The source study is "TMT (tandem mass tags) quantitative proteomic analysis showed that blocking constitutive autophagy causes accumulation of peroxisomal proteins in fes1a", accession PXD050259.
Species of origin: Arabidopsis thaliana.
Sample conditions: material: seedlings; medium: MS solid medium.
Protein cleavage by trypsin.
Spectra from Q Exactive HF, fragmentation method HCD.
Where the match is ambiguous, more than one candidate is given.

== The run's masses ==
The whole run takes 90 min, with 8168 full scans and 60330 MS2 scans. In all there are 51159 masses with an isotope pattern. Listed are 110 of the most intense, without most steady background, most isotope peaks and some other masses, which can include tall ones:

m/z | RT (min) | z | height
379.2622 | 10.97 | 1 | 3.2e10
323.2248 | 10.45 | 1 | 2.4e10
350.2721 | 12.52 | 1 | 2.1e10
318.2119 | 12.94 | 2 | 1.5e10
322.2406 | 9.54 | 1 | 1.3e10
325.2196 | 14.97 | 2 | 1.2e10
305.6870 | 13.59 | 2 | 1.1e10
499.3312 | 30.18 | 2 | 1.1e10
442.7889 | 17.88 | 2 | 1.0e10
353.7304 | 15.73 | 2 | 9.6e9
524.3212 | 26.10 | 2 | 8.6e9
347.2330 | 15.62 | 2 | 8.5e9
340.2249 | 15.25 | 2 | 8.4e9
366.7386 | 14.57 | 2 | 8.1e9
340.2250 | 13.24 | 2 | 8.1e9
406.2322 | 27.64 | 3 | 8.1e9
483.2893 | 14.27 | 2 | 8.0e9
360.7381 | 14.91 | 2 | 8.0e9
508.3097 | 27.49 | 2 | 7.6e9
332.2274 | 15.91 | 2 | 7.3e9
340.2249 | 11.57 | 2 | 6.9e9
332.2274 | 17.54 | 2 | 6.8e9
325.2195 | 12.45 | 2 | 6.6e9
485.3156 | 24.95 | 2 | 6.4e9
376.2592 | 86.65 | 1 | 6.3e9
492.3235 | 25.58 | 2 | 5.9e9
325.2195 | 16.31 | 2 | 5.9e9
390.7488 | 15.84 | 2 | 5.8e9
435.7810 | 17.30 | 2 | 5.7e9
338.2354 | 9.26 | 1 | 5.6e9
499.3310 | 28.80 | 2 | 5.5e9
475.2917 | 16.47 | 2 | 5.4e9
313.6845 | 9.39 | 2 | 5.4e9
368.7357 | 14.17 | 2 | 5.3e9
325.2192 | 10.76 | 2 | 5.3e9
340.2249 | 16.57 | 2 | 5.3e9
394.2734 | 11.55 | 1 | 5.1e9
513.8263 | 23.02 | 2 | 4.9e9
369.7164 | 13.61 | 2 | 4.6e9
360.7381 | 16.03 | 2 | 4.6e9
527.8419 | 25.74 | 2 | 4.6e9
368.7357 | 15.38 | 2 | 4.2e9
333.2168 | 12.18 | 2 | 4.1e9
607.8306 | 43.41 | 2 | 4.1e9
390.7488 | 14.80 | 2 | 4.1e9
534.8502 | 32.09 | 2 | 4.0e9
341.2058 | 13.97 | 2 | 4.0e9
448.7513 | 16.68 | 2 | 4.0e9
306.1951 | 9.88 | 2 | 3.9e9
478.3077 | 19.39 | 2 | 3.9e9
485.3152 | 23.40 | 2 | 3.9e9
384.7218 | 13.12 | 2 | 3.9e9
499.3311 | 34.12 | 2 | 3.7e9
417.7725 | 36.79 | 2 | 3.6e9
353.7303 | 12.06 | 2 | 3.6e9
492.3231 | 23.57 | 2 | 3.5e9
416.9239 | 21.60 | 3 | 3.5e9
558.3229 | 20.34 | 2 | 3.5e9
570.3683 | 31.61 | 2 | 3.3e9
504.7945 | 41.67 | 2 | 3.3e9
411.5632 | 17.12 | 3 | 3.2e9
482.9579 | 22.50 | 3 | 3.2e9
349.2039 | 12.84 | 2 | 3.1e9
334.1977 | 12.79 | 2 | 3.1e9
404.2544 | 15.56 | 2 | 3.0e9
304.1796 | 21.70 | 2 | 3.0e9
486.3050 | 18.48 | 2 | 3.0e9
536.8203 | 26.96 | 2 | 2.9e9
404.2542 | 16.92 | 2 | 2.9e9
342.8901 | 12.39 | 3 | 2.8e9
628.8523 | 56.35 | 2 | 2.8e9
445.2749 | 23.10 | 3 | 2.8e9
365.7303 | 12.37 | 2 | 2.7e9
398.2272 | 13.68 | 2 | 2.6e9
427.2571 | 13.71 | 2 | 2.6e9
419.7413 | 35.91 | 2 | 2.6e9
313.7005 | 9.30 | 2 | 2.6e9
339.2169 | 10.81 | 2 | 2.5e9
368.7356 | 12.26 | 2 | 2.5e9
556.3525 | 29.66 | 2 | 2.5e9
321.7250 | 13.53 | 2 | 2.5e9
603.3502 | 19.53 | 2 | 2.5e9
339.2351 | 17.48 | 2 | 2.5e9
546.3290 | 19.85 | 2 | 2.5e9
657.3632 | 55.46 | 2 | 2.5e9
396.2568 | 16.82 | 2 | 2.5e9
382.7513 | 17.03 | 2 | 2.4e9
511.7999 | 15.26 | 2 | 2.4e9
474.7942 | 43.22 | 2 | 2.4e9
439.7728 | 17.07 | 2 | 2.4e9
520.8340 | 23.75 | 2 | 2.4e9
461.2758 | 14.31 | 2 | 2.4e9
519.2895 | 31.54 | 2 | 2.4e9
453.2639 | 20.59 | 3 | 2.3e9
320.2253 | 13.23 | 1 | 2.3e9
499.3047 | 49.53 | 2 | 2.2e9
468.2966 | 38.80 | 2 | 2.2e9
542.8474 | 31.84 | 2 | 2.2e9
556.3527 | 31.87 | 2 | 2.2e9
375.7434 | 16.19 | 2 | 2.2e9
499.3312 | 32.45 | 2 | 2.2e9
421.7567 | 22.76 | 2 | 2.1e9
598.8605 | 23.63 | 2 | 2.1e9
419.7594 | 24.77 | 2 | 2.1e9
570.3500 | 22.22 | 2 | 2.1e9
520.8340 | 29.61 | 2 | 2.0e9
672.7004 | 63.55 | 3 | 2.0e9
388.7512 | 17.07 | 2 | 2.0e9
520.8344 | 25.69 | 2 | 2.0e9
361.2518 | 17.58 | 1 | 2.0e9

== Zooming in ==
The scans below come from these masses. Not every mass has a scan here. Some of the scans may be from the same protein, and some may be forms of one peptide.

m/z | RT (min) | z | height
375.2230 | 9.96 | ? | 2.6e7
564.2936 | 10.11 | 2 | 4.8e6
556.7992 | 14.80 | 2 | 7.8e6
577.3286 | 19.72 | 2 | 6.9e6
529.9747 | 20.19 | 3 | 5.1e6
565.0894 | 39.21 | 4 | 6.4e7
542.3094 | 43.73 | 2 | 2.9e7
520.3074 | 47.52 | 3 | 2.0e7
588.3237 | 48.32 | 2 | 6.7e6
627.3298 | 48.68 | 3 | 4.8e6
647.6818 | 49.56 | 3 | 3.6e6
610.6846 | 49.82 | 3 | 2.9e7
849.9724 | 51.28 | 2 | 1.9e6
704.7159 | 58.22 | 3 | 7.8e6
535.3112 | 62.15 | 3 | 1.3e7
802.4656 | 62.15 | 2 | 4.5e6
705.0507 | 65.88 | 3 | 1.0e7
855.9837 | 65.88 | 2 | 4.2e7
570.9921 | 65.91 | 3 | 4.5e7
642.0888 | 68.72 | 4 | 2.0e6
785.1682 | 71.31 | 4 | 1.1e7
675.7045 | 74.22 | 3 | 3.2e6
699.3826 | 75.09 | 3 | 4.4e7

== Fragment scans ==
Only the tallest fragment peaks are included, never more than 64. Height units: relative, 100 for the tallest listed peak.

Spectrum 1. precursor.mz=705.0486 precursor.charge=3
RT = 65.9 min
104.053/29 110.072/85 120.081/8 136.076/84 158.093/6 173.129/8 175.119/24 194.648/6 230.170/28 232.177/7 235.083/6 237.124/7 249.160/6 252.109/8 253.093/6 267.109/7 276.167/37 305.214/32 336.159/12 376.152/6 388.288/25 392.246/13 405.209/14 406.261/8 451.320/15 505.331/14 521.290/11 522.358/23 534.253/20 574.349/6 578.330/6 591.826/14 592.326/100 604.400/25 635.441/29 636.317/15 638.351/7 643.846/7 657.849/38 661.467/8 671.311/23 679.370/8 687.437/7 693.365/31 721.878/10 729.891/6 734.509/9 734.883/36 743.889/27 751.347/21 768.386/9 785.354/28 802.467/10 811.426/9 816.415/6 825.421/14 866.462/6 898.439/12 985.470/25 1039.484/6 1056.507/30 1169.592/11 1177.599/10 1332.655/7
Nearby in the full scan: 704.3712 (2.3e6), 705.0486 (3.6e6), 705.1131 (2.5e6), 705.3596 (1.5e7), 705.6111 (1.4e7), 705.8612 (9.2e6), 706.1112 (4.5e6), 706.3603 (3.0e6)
ID: [TMTpro]-SM[Oxidation]VIDMEDHVLK[TMTpro]A selected as M+1, 65%
Source protein: Major latex protein, putative (Q8L942), if the peptide is right
Matched peaks: 522.358 -> y2; 635.441 -> y3; 734.509 -> y4; 392.246 -> b1; 638.351 -> b3; 866.462 -> b5; 505.331 -> y2-NH3; 574.349 -> b3-CH4SO; 687.437 -> b4-CH4SO; 802.467 -> b5-CH4SO; 104.053 -> immonium M; 110.072 -> immonium H; 305.214 -> intact tag

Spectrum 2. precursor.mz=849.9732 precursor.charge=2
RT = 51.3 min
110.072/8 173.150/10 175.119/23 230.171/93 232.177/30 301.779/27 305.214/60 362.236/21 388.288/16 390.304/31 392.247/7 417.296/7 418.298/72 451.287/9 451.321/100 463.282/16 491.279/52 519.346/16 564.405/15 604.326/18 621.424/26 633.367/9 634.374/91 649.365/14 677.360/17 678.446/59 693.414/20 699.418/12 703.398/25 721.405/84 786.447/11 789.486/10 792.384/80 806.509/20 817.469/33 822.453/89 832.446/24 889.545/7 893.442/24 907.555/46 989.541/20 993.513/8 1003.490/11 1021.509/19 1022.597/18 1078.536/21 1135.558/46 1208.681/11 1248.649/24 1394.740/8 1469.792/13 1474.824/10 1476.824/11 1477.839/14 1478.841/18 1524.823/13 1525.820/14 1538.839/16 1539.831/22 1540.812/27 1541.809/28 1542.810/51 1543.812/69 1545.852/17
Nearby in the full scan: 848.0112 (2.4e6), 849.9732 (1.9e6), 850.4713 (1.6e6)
ID: [TMTpro]-GEWDTQGGIK[TMTpro], 99%
Source protein: Major latex protein, putative (Q8L942)
Matched peaks: 451.321 -> y1; 564.405 -> y2; 621.424 -> y3; 678.446 -> y4; 806.509 -> y5; 907.555 -> y6; 1022.597 -> y7; 1208.681 -> y8; 362.236 -> b1; 491.279 -> b2; 677.360 -> b3; 792.384 -> b4; 893.442 -> b5; 1021.509 -> b6; 789.486 -> y5-NH3; 889.545 -> y6-H2O; 1003.490 -> b6-H2O; 463.282 -> a2; 649.365 -> a3; 305.214 -> intact tag

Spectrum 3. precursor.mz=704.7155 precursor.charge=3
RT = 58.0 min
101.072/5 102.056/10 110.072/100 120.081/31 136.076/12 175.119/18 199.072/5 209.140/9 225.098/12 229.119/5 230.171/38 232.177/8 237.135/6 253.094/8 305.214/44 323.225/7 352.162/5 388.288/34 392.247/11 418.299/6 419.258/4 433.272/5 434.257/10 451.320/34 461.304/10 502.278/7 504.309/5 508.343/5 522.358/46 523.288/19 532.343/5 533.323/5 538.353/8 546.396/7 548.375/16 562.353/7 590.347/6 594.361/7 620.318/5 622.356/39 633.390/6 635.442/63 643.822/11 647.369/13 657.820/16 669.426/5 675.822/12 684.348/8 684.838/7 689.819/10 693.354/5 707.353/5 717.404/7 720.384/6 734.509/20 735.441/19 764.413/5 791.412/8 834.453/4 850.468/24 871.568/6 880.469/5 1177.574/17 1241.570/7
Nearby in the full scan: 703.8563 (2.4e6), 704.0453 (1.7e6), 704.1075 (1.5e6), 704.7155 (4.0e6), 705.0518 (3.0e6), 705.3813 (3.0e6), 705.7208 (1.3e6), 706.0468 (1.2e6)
ID: [TMTpro]-SMVIDM[Oxidation]EDHVLK[TMTpro]A, 99%
Source protein: Major latex protein, putative (Q8L942)
Matched peaks: 522.358 -> y2; 635.442 -> y3; 734.509 -> y4; 871.568 -> y5; 392.247 -> b1; 523.288 -> b2; 622.356 -> b3; 735.441 -> b4; 850.468 -> b5; 1241.570 -> b8; 689.819 -> b9++; 1177.574 -> b8-CH4SO; 594.361 -> a3; 209.140 -> internal-HV-CO; 225.098 -> internal-DH-CO; 229.119 -> internal-ID; 237.135 -> internal-HV; 253.094 -> internal-DH; 352.162 -> internal-DHV; 546.396 -> internal-LK[TMTpro]; 102.056 -> immonium E; 110.072 -> immonium H; 305.214 -> intact tag

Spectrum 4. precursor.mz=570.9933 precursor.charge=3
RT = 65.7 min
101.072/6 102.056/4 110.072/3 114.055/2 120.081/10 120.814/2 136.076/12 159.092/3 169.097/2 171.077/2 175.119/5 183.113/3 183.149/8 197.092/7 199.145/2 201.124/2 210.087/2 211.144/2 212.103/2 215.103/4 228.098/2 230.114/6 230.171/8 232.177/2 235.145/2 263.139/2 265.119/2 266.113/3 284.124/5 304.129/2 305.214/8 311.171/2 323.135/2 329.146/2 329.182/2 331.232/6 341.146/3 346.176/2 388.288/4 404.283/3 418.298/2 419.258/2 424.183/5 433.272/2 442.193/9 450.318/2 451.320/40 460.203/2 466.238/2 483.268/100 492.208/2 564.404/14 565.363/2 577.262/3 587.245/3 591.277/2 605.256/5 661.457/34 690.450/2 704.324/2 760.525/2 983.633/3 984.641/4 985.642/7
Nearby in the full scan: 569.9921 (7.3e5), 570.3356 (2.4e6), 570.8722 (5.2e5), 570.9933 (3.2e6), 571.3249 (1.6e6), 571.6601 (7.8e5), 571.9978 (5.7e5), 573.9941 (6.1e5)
ID: [Acetyl]-ATSGTYVTQVPLK[TMTpro], 99%
Source protein: a variant or close relative of Major latex protein, putative (Q8L942)
Matched peaks: 451.320 -> y1; 564.404 -> y2; 661.457 -> y3; 331.232 -> y3++; 760.525 -> y4; 114.055 -> b1; 215.103 -> b2; 460.203 -> b5; 197.092 -> b2-H2O; 284.124 -> b3-H2O; 341.146 -> b4-H2O; 442.193 -> b5-H2O; 605.256 -> b6-H2O; 704.324 -> b7-H2O; 311.171 -> internal-VTQ-H2O; 329.182 -> internal-VTQ; 101.072 -> immonium Q; 136.076 -> immonium Y; 305.214 -> intact tag

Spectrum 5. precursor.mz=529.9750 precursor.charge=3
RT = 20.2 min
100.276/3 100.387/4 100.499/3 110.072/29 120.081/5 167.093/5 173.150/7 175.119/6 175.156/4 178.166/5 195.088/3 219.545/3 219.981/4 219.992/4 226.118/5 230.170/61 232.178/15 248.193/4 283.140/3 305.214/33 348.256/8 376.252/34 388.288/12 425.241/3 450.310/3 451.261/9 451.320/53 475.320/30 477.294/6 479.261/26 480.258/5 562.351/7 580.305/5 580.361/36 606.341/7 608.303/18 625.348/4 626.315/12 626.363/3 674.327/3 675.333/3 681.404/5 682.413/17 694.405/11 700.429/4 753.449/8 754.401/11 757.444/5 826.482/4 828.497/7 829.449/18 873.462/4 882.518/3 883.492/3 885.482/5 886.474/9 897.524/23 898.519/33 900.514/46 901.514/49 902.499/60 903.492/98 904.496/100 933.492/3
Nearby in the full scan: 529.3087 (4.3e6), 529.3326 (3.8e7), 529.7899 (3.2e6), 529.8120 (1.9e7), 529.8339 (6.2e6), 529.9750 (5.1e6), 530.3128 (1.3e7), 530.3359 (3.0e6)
ID: [TMTpro]-AVPQGHNEK[TMTpro], 99%
Source protein: RAF-like serine/threonine-protein kinase 24 (RAF24, O64768)
Matched peaks: 451.320 -> y1; 580.361 -> y2; 694.405 -> y3; 376.252 -> b1; 475.320 -> b2; 700.429 -> b4; 757.444 -> b5; 562.351 -> y2-H2O; 682.413 -> b4-H2O; 348.256 -> a1; 283.140 -> internal-PQG; 110.072 -> immonium H; 305.214 -> intact tag

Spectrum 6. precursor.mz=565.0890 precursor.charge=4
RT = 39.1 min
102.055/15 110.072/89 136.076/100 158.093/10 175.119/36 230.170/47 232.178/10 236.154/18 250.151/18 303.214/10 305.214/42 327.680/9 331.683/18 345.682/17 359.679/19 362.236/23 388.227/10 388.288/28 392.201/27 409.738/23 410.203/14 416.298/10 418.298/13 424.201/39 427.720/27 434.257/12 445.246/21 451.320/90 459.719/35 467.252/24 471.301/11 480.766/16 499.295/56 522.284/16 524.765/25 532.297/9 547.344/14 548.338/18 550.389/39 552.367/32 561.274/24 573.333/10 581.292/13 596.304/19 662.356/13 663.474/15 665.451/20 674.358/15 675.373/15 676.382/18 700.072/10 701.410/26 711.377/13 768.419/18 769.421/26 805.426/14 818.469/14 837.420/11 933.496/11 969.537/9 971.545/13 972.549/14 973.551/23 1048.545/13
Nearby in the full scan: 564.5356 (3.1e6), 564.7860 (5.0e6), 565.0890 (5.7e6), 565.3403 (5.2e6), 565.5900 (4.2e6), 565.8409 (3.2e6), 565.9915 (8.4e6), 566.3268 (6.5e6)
ID: [TMTpro]-REIDDDNK[TMTpro]IVK[TMTpro], 99%
Source protein: Major latex protein, putative (Q8L942)
Matched peaks: 451.320 -> y1; 550.389 -> y2; 663.474 -> y3; 818.469 -> b4; 409.738 -> b4++; 933.496 -> b5; 467.252 -> b5++; 524.765 -> b6++; 532.297 -> b8+++; 573.333 -> b2-NH3; 102.055 -> immonium E; 305.214 -> intact tag

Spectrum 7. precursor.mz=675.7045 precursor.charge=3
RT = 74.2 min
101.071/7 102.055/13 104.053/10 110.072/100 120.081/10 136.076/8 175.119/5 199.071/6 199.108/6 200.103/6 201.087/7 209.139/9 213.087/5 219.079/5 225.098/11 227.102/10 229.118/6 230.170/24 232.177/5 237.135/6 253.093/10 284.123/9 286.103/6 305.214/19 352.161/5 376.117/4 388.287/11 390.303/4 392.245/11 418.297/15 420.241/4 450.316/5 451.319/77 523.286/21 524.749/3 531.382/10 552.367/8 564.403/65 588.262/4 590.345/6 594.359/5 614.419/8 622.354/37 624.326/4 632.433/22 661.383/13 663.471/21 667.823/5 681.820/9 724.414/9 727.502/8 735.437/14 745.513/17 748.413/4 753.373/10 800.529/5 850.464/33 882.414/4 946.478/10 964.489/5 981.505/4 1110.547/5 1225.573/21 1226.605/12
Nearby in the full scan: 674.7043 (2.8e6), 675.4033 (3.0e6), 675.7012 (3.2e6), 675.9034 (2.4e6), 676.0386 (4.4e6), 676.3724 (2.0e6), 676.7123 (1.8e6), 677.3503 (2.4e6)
Relative to scan 3, the neutral mass is about 87.03 Da lighter. Shared peaks include scan 3's b1, b2, b3, b4 and b5.
ID: [TMTpro]-SMVIDMEDHVLK[TMTpro], 99%
Source protein: Major latex protein, putative (Q8L942)
Matched peaks: 451.319 -> y1; 564.403 -> y2; 663.471 -> y3; 800.529 -> y4; 392.245 -> b1; 523.286 -> b2; 622.354 -> b3; 735.437 -> b4; 850.464 -> b5; 981.505 -> b6; 1110.547 -> b7; 1225.573 -> b8; 681.820 -> b9++; 594.359 -> a3; 209.139 -> internal-HV-CO; 225.098 -> internal-DH-CO; 229.118 -> internal-ID; 237.135 -> internal-HV; 253.093 -> internal-DH; 352.161 -> internal-DHV; 376.117 -> internal-DME; 102.055 -> immonium E; 104.053 -> immonium M; 110.072 -> immonium H; 305.214 -> intact tag

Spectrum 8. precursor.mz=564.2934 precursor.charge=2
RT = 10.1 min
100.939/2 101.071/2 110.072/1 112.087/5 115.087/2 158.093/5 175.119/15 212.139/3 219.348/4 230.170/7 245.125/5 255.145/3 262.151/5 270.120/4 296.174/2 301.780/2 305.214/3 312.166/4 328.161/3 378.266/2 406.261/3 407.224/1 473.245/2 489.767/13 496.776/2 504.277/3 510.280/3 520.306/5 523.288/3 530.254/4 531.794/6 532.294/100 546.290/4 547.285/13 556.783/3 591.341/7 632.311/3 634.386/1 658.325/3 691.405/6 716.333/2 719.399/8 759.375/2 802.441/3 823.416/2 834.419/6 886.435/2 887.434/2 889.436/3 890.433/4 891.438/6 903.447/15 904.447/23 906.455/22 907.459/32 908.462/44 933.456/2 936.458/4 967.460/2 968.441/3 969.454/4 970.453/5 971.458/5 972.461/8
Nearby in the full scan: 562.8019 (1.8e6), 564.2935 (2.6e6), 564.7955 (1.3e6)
ID: [TMTpro]-TGGAQM[Oxidation]SR, 90%
Source protein: TOM1-like protein 2 (TOL2, Q9LNC6)
Matched peaks: 175.119 -> y1; 262.151 -> y2; 406.261 -> b1; 520.306 -> b3; 591.341 -> b4; 719.399 -> b5; 158.093 -> y1-NH3; 245.125 -> y2-NH3; 473.245 -> y4-CH4SO; 658.325 -> y7-CH4SO; 802.441 -> b6-CH4SO; 378.266 -> a1; 691.405 -> a5; 532.294 -> parent-CH4SO++; 101.071 -> immonium Q; 112.087 -> immonium R-NH3; 305.214 -> intact tag

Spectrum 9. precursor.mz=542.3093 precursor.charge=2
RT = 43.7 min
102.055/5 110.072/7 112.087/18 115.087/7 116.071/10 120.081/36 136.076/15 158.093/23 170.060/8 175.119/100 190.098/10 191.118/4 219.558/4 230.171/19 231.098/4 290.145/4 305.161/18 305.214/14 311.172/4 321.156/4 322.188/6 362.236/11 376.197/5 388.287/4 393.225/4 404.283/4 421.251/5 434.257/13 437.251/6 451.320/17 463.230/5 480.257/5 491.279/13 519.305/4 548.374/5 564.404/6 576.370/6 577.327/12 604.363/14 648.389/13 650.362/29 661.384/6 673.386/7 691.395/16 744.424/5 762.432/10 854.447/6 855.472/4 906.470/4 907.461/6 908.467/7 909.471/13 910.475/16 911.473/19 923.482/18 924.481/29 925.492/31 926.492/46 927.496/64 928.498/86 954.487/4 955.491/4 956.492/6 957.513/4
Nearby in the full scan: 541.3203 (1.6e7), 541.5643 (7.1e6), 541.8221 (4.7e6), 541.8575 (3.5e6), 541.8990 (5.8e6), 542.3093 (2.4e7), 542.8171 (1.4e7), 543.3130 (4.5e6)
ID: [TMTpro]-EGISAFR, 99%
Source protein: Alpha/beta-Hydrolases superfamily protein (At3g47560, F4JBL2)
Matched peaks: 175.119 -> y1; 322.188 -> y2; 393.225 -> y3; 480.257 -> y4; 650.362 -> y6; 434.257 -> b1; 491.279 -> b2; 604.363 -> b3; 691.395 -> b4; 762.432 -> b5; 158.093 -> y1-NH3; 305.161 -> y2-NH3; 376.197 -> y3-NH3; 463.230 -> y4-NH3; 673.386 -> b4-H2O; 744.424 -> b5-H2O; 576.370 -> a3; 102.055 -> immonium E; 112.087 -> immonium R-NH3; 120.081 -> immonium F; 305.214 -> intact tag

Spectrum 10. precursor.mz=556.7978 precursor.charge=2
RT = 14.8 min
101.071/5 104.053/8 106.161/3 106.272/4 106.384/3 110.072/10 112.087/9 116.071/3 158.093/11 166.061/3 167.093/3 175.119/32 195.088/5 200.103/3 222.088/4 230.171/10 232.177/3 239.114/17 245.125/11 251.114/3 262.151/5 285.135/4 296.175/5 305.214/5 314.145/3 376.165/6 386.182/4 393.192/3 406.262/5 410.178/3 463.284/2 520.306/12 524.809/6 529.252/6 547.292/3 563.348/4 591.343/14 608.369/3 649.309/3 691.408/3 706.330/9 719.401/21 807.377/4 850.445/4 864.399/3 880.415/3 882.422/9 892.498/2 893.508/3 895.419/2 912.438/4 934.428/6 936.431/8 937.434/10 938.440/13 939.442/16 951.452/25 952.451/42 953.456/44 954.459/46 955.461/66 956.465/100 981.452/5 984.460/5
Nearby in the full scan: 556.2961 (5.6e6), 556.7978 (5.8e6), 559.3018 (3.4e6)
ID: [TMTpro]-TGGAQMSR selected as M+1, 99%
Source protein: TOM1-like protein 2 (TOL2, Q9LNC6)
Matched peaks: 175.119 -> y1; 262.151 -> y2; 393.192 -> y3; 649.309 -> y6; 706.330 -> y7; 406.262 -> b1; 463.284 -> b2; 520.306 -> b3; 591.343 -> b4; 719.401 -> b5; 850.445 -> b6; 158.093 -> y1-NH3; 245.125 -> y2-NH3; 376.165 -> y3-NH3; 563.348 -> a4; 691.408 -> a5; 547.292 -> parent-H2O++; 314.145 -> internal-GGAQ; 101.071 -> immonium Q; 104.053 -> immonium M; 112.087 -> immonium R-NH3; 305.214 -> intact tag

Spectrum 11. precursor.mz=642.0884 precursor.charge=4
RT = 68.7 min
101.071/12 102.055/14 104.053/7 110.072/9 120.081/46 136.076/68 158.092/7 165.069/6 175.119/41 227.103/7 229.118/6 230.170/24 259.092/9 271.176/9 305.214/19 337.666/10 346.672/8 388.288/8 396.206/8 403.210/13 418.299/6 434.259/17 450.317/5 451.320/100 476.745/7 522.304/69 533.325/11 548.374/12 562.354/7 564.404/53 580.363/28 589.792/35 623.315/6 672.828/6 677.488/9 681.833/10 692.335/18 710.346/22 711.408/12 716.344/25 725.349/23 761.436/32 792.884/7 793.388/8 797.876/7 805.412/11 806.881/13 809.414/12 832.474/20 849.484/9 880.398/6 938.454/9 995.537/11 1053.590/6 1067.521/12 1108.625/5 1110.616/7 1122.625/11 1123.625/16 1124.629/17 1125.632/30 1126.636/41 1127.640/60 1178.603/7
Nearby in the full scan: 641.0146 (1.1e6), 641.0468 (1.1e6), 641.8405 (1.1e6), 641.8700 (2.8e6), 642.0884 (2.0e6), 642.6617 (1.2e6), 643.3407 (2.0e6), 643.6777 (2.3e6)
ID: [TMTpro]-RNDDFPEPSSYM[Oxidation]QLLK[TMTpro] selected as M+1, 98%
Source protein: Major latex protein, putative (Q8L942)
Matched peaks: 451.320 -> y1; 564.404 -> y2; 677.488 -> y3; 805.412 -> b4; 403.210 -> b4++; 476.745 -> b5++; 589.792 -> b7++; 681.833 -> b9++; 725.349 -> b10++; 806.881 -> b11++; 880.398 -> b12++; 672.828 -> b9-H2O++; 716.344 -> b10-H2O++; 797.876 -> b11-H2O++; 101.071 -> immonium Q; 102.055 -> immonium E; 104.053 -> immonium M; 120.081 -> immonium F; 136.076 -> immonium Y; 305.214 -> intact tag

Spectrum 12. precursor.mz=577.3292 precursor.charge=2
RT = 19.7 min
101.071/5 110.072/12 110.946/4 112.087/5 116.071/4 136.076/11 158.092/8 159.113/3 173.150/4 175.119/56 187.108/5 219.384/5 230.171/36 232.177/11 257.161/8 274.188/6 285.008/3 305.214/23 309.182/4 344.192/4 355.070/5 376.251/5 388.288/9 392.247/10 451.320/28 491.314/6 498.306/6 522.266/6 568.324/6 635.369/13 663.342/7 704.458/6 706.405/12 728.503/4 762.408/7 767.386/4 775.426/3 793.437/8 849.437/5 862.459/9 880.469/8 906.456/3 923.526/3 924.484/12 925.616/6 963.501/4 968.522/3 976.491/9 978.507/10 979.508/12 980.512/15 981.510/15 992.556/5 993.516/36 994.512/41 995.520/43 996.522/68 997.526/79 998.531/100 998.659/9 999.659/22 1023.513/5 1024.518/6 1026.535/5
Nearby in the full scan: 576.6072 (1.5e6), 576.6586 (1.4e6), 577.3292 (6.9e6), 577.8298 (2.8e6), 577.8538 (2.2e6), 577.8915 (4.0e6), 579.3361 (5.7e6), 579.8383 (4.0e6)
ID: [TMTpro]-SVSGASSVR, 99%
Source protein: Uncharacterized protein F15G16.80 (F15G16.80, Q9M369)
Matched peaks: 175.119 -> y1; 274.188 -> y2; 663.342 -> y7; 762.408 -> y8; 392.247 -> b1; 491.314 -> b2; 635.369 -> b4; 706.405 -> b5; 793.437 -> b6; 880.469 -> b7; 158.092 -> y1-NH3; 257.161 -> y2-NH3; 344.192 -> y3-NH3; 775.426 -> b6-H2O; 862.459 -> b7-H2O; 568.324 -> parent-H2O++; 112.087 -> immonium R-NH3; 305.214 -> intact tag

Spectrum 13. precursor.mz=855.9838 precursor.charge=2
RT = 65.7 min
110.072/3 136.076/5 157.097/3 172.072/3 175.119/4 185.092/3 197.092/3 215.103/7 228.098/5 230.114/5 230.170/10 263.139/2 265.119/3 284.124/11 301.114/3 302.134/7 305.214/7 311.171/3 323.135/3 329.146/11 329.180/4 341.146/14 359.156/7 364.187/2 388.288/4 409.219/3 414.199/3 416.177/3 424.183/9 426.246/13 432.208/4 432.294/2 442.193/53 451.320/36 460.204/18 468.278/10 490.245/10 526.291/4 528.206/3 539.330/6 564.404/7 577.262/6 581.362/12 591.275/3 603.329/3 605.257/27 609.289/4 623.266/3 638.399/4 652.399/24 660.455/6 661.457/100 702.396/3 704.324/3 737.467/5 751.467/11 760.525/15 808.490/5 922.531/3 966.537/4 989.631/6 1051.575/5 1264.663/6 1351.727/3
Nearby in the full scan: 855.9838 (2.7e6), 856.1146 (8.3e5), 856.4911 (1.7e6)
The same neutral mass as scan 4, in a different charge state and at about the same time. Recurring here: scan 4's b2, b5, y1, y2, y3 and y4.
ID: [Acetyl]-ATSGTYVTQVPLK[TMTpro], 99%
Source protein: a variant or close relative of Major latex protein, putative (Q8L942)
Matched peaks: 451.320 -> y1; 564.404 -> y2; 661.457 -> y3; 760.525 -> y4; 989.631 -> y6; 215.103 -> b2; 302.134 -> b3; 359.156 -> b4; 460.204 -> b5; 623.266 -> b6; 197.092 -> b2-H2O; 284.124 -> b3-H2O; 341.146 -> b4-H2O; 442.193 -> b5-H2O; 605.257 -> b6-H2O; 704.324 -> b7-H2O; 432.208 -> a5; 230.114 -> internal-TQ; 263.139 -> internal-YV; 265.119 -> internal-TY; 311.171 -> internal-VTQ-H2O; 329.180 -> internal-VTQ; 364.187 -> internal-TYV; 136.076 -> immonium Y; 305.214 -> intact tag

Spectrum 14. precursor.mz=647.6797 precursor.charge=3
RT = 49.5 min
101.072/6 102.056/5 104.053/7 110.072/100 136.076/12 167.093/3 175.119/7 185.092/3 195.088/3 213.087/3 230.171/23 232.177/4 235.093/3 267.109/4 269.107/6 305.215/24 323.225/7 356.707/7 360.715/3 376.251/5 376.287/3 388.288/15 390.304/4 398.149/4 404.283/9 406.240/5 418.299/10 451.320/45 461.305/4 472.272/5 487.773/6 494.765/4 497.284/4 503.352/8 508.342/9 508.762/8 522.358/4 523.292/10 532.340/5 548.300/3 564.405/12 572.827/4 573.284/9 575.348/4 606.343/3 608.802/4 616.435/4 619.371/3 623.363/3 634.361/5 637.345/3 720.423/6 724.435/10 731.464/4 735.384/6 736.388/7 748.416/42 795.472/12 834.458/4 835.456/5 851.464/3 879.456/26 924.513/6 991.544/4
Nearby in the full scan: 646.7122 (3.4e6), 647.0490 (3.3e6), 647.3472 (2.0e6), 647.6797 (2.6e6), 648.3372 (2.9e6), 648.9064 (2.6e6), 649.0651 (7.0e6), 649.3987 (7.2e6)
ID: [TMTpro]-LNTDMHEAC[Carbamidomethyl]LK[TMTpro] selected as M+1, 99%
Source protein: Alpha/beta-Hydrolases superfamily protein (At3g47560, F4JBL2)
Matched peaks: 451.320 -> y1; 564.405 -> y2; 724.435 -> y3; 795.472 -> y4; 924.513 -> y5; 418.299 -> b1; 532.340 -> b2; 748.416 -> b4; 879.456 -> b5; 508.762 -> b6++; 573.284 -> b7++; 608.802 -> b8++; 390.304 -> a1; 720.423 -> a4; 851.464 -> a5; 267.109 -> internal-HE; 269.107 -> internal-MH; 398.149 -> internal-MHE; 102.056 -> immonium E; 104.053 -> immonium M; 110.072 -> immonium H; 305.215 -> intact tag

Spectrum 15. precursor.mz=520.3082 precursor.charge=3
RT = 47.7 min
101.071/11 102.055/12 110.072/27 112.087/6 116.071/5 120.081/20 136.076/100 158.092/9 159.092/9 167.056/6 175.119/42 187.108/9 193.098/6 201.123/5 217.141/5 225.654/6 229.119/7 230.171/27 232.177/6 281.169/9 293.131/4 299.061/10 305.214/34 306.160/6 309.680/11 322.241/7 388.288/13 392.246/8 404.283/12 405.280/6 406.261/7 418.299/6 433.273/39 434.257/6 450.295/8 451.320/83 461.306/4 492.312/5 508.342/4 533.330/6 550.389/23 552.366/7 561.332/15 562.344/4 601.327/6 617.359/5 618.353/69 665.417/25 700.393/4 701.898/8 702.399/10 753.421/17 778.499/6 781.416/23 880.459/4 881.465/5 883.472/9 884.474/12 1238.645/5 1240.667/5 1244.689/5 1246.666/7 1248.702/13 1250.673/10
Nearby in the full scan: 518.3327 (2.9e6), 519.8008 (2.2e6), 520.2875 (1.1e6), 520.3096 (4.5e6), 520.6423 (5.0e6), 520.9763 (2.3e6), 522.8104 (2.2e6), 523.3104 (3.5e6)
ID: [TMTpro]-QQGYIDVK[TMTpro], 99%
Source protein: Alpha/beta-Hydrolases superfamily protein (At3g47560, F4JBL2)
Matched peaks: 451.320 -> y1; 550.389 -> y2; 665.417 -> y3; 778.499 -> y4; 433.273 -> b1; 561.332 -> b2; 618.353 -> b3; 781.416 -> b4; 601.327 -> b3-NH3; 405.280 -> a1; 753.421 -> a4; 201.123 -> internal-ID-CO; 229.119 -> internal-ID; 101.071 -> immonium Q; 136.076 -> immonium Y; 305.214 -> intact tag

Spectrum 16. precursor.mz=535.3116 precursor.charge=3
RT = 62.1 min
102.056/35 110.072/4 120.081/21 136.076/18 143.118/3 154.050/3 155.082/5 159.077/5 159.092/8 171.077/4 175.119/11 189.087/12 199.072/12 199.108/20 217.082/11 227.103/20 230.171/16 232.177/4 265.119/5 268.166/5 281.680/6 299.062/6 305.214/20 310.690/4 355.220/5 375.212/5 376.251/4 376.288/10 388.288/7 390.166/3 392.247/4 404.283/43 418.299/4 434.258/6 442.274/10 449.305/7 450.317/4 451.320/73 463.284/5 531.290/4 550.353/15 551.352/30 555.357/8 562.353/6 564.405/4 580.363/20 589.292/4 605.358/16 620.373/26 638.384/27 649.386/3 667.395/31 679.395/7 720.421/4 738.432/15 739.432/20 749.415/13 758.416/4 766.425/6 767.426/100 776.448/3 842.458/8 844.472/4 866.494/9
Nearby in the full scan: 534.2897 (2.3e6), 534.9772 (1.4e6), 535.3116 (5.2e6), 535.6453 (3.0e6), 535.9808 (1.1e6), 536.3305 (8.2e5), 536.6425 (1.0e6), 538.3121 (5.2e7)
ID: [TMTpro]-VFSEVASEK[TMTpro], 99%
Source protein: TOM1-like protein 2 (TOL2, Q9LNC6)
Matched peaks: 451.320 -> y1; 580.363 -> y2; 667.395 -> y3; 738.432 -> y4; 404.283 -> b1; 551.352 -> b2; 638.384 -> b3; 767.426 -> b4; 866.494 -> b5; 562.353 -> y2-H2O; 281.680 -> y2-H2O++; 649.386 -> y3-H2O; 720.421 -> y4-H2O; 620.373 -> b3-H2O; 749.415 -> b4-H2O; 376.288 -> a1; 739.432 -> a4; 159.077 -> internal-AS; 189.087 -> internal-SE-CO; 199.072 -> internal-SE-H2O; 217.082 -> internal-SE; 102.056 -> immonium E; 120.081 -> immonium F; 305.214 -> intact tag

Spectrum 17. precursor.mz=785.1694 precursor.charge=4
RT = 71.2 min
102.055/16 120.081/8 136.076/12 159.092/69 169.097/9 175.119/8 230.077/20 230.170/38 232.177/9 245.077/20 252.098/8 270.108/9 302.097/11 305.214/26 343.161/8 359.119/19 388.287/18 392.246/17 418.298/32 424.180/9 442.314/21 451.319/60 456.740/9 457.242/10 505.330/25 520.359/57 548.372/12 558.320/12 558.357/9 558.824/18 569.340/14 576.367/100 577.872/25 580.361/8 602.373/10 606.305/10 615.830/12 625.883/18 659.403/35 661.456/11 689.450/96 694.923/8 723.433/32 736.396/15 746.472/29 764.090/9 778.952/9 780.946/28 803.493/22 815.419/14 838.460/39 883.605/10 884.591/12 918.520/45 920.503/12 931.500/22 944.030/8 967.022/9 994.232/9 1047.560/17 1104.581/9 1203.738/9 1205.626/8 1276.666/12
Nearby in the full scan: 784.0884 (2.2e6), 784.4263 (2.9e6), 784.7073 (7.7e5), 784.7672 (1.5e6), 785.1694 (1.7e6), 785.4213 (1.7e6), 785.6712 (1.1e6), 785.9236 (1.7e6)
ID: [TMTpro]-LSAIGGDEGTAWDDGAYDGVK[TMTpro]K[TMTpro], 99%
Source protein: Jacalin-related lectin 33 (JAL33, O04311)
Matched peaks: 451.319 -> y1; 442.314 -> y2++; 520.359 -> y4++; 577.872 -> y5++; 659.403 -> y6++; 694.923 -> y7++; 723.433 -> y8++; 780.946 -> y9++; 838.460 -> y10++; 931.500 -> y11++; 967.022 -> y12++; 418.298 -> b1; 505.330 -> b2; 576.367 -> b3; 689.450 -> b4; 746.472 -> b5; 803.493 -> b6; 918.520 -> b7; 1047.560 -> b8; 1104.581 -> b9; 1205.626 -> b10; 1276.666 -> b11; 558.357 -> b3-H2O; 548.372 -> a3; 661.456 -> a4; 230.077 -> internal-GGD; 245.077 -> internal-DE; 302.097 -> internal-GDE; 343.161 -> internal-IGGD; 359.119 -> internal-GGDE; 102.055 -> immonium E; 136.076 -> immonium Y; 159.092 -> immonium W; 305.214 -> intact tag

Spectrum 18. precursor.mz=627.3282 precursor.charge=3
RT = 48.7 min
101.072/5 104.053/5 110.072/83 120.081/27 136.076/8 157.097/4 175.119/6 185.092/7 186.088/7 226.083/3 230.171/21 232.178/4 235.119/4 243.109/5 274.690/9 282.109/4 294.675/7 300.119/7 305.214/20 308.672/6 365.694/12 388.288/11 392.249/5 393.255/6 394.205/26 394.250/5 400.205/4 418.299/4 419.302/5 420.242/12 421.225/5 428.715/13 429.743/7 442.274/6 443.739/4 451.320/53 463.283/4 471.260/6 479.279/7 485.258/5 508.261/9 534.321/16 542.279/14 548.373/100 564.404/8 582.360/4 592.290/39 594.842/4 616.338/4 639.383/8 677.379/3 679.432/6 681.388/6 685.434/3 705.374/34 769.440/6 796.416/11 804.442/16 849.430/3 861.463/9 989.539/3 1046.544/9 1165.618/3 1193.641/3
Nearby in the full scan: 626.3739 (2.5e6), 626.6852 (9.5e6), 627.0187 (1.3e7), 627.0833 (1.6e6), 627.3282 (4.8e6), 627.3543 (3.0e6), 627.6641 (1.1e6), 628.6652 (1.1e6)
ID: [TMTpro]-TGAFDTTNEGMK[TMTpro], 99%
Source protein: RAF-like serine/threonine-protein kinase 24 (RAF24, O64768)
Matched peaks: 451.320 -> y1; 582.360 -> y2; 639.383 -> y3; 463.283 -> b2; 534.321 -> b3; 681.388 -> b4; 796.416 -> b5; 104.053 -> immonium M; 120.081 -> immonium F; 305.214 -> intact tag

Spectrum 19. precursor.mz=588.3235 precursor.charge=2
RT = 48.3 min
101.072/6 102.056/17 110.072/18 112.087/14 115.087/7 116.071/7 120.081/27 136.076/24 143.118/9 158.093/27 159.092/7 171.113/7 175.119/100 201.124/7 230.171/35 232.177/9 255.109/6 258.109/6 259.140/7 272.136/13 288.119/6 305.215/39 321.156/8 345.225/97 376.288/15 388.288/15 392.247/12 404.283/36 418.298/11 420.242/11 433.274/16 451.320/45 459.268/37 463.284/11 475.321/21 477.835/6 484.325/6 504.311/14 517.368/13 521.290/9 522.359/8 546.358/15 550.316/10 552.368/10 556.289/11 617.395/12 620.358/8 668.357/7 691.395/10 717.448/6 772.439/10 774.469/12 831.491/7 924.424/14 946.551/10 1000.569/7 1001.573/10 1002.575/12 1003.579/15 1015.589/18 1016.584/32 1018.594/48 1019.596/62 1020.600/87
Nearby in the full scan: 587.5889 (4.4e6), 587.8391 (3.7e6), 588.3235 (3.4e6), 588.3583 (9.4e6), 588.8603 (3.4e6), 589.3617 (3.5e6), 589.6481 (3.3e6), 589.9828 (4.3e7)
ID: [TMTpro]-VSEAFYR, 90%
Source protein: Uncharacterized protein F15G16.80 (F15G16.80, Q9M369)
Matched peaks: 175.119 -> y1; 556.289 -> y4; 404.283 -> b1; 620.358 -> b3; 691.395 -> b4; 158.093 -> y1-NH3; 321.156 -> y2-NH3; 376.288 -> a1; 288.119 -> internal-SEA; 102.056 -> immonium E; 112.087 -> immonium R-NH3; 120.081 -> immonium F; 136.076 -> immonium Y; 305.215 -> intact tag

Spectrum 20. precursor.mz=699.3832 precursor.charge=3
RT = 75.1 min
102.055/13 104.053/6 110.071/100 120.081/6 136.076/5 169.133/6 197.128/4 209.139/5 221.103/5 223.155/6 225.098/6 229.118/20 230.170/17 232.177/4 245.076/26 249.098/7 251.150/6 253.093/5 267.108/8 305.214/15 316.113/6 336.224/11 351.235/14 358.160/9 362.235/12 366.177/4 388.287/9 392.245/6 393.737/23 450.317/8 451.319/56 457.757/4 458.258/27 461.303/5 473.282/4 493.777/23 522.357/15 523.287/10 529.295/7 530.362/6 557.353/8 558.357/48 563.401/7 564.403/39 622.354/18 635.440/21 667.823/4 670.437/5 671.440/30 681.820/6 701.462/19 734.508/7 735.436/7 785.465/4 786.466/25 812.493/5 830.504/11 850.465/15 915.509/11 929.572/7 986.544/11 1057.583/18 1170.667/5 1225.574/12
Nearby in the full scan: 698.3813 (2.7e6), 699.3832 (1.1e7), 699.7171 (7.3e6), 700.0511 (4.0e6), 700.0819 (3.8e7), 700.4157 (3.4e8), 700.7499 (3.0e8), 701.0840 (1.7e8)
Compared with scan 3, this peptide measures about 16.00 Da lighter. Shared peaks include scan 3's b1, b2, b3, b4, b5, y2, y3 and y4. Moved by the same mass, divided by the ion's charge: scan 3's b8 to 1225.574, b9++ to 681.820.
ID: [TMTpro]-SMVIDMEDHVLK[TMTpro]A, 99%
Source protein: Major latex protein, putative (Q8L942)
Matched peaks: 522.357 -> y2; 635.440 -> y3; 734.508 -> y4; 392.245 -> b1; 523.287 -> b2; 622.354 -> b3; 735.436 -> b4; 850.465 -> b5; 1225.574 -> b8; 681.820 -> b9++; 102.055 -> immonium E; 104.053 -> immonium M; 110.071 -> immonium H; 305.214 -> intact tag

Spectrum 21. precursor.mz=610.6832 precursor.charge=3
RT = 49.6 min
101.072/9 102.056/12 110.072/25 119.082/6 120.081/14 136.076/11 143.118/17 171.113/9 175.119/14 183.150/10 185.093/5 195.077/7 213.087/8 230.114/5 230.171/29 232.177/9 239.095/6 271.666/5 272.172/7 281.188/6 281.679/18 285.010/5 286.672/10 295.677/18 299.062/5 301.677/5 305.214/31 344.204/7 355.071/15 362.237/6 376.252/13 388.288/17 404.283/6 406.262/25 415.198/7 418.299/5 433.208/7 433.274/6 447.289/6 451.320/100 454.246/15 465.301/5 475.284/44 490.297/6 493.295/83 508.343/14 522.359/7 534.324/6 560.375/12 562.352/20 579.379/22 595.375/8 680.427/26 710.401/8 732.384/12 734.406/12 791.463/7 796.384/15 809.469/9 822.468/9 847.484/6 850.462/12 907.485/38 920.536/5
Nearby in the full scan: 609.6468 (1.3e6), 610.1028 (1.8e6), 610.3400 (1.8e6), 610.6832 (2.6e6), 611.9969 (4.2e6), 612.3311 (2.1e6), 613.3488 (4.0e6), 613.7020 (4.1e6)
ID: [TMTpro]-TSPPYGLETQK[TMTpro] selected as M+1, 99%
Source protein: Jacalin-related lectin 33 (JAL33, O04311)
Matched peaks: 451.320 -> y1; 579.379 -> y2; 680.427 -> y3; 809.469 -> y4; 406.262 -> b1; 493.295 -> b2; 850.462 -> b5; 907.485 -> b6; 281.679 -> y2-NH3++; 791.463 -> y4-H2O; 475.284 -> b2-H2O; 465.301 -> a2; 562.352 -> a3; 822.468 -> a5; 143.118 -> internal-GL-CO; 171.113 -> internal-GL; 185.093 -> internal-SP; 230.114 -> internal-TQ; 415.198 -> internal-PPYG; 101.072 -> immonium Q; 102.056 -> immonium E; 136.076 -> immonium Y; 305.214 -> intact tag

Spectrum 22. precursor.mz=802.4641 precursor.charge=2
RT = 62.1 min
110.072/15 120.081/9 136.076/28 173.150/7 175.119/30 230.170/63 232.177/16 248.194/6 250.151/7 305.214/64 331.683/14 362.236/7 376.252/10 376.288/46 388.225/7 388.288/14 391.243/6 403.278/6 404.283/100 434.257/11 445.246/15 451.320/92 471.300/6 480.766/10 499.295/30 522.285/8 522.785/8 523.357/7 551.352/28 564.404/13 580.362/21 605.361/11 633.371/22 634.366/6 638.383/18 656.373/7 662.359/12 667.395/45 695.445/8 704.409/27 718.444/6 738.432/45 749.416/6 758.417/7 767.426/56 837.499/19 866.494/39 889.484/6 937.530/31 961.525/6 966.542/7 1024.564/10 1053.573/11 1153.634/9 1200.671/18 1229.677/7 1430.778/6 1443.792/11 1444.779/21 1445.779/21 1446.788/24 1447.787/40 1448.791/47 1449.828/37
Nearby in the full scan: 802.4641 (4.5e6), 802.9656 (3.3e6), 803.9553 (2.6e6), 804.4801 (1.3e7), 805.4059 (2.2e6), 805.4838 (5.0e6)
The same neutral mass as scan 16, at another charge and at about the same time. Recurring here: scan 16's b2, b3, b4, b5, y1, y2, y3 and y4.
ID: [TMTpro]-VFSEVASEK[TMTpro], 99%
Source protein: TOM1-like protein 2 (TOL2, Q9LNC6)
Matched peaks: 451.320 -> y1; 580.362 -> y2; 667.395 -> y3; 738.432 -> y4; 837.499 -> y5; 966.542 -> y6; 1053.573 -> y7; 404.283 -> b1; 551.352 -> b2; 638.383 -> b3; 767.426 -> b4; 866.494 -> b5; 937.530 -> b6; 1024.564 -> b7; 749.416 -> b4-H2O; 376.288 -> a1; 523.357 -> a2; 120.081 -> immonium F; 305.214 -> intact tag

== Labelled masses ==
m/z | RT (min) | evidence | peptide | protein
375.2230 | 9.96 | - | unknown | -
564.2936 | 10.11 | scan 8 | [TMTpro]-TGGAQM[Oxidation]SR | TOL2
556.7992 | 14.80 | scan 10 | [TMTpro]-TGGAQMSR selected as M+1 | TOL2
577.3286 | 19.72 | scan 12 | [TMTpro]-SVSGASSVR | F15G16.80
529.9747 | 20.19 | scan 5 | [TMTpro]-AVPQGHNEK[TMTpro] | RAF24
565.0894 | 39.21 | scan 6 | [TMTpro]-REIDDDNK[TMTpro]IVK[TMTpro] | Major latex protein, putative (Q8L942)
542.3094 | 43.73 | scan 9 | [TMTpro]-EGISAFR | Alpha/beta-Hydrolases superfamily protein (F4JBL2)
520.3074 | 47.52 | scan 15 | [TMTpro]-QQGYIDVK[TMTpro] | Alpha/beta-Hydrolases superfamily protein (F4JBL2)
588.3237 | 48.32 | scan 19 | [TMTpro]-VSEAFYR | F15G16.80
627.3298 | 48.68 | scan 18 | [TMTpro]-TGAFDTTNEGMK[TMTpro] | RAF24
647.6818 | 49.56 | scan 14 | [TMTpro]-LNTDMHEAC[Carbamidomethyl]LK[TMTpro] selected as M+1 | Alpha/beta-Hydrolases superfamily protein (F4JBL2)
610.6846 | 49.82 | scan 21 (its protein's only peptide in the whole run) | [TMTpro]-TSPPYGLETQK[TMTpro] selected as M+1 | JAL33 (rests on one peptide)
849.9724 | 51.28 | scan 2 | [TMTpro]-GEWDTQGGIK[TMTpro] | Major latex protein, putative (Q8L942)
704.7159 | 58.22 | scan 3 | [TMTpro]-SMVIDM[Oxidation]EDHVLK[TMTpro]A | Major latex protein, putative (Q8L942)
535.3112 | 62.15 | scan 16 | [TMTpro]-VFSEVASEK[TMTpro] | TOL2
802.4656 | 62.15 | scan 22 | [TMTpro]-VFSEVASEK[TMTpro] | TOL2
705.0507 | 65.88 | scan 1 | [TMTpro]-SM[Oxidation]VIDMEDHVLK[TMTpro]A selected as M+1 (uncertain) | Major latex protein, putative (Q8L942), if the peptide is right
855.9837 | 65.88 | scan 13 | [Acetyl]-ATSGTYVTQVPLK[TMTpro] | a variant or close relative of Major latex protein, putative (Q8L942)
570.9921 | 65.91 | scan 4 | [Acetyl]-ATSGTYVTQVPLK[TMTpro] | a variant or close relative of Major latex protein, putative (Q8L942)
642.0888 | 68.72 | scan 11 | [TMTpro]-RNDDFPEPSSYM[Oxidation]QLLK[TMTpro] selected as M+1 | Major latex protein, putative (Q8L942)
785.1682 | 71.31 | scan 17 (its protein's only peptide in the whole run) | [TMTpro]-LSAIGGDEGTAWDDGAYDGVK[TMTpro]K[TMTpro] | JAL33 (rests on one peptide)
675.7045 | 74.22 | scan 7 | [TMTpro]-SMVIDMEDHVLK[TMTpro] | Major latex protein, putative (Q8L942)
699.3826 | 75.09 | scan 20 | [TMTpro]-SMVIDMEDHVLK[TMTpro]A | Major latex protein, putative (Q8L942)

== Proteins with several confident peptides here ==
- Scans 2, 3, 4, 6, 7, 11, 13 and 20: 6 peptides of Major latex protein, putative (Q8L942) or of its close relatives. Scan 1 may belong here too.
- Scans 5 and 18: 2 peptides of RAF-like serine/threonine-protein kinase 24 (RAF24, O64768). These scans cover residues 632-643 and 785-793 of its 1257 residues.
- Scans 8, 10, 16 and 22: 2 peptides of TOM1-like protein 2 (TOL2, Q9LNC6). These scans cover residues 15-22 and 108-116 of its 383 residues.
- Scans 9, 14 and 15: 3 peptides of Alpha/beta-Hydrolases superfamily protein (At3g47560, F4JBL2). These scans cover residues 60-66, 185-192 and 235-245 of its 318 residues.
- Scans 12 and 19: 2 peptides of Uncharacterized protein F15G16.80 (F15G16.80, Q9M369). These scans cover residues 284-290 and 792-800 of its 1388 residues.
- Scans 17 and 21: 2 peptides of Jacalin-related lectin 33 (JAL33, O04311). These scans cover residues 104-114 and 157-178 of its 300 residues.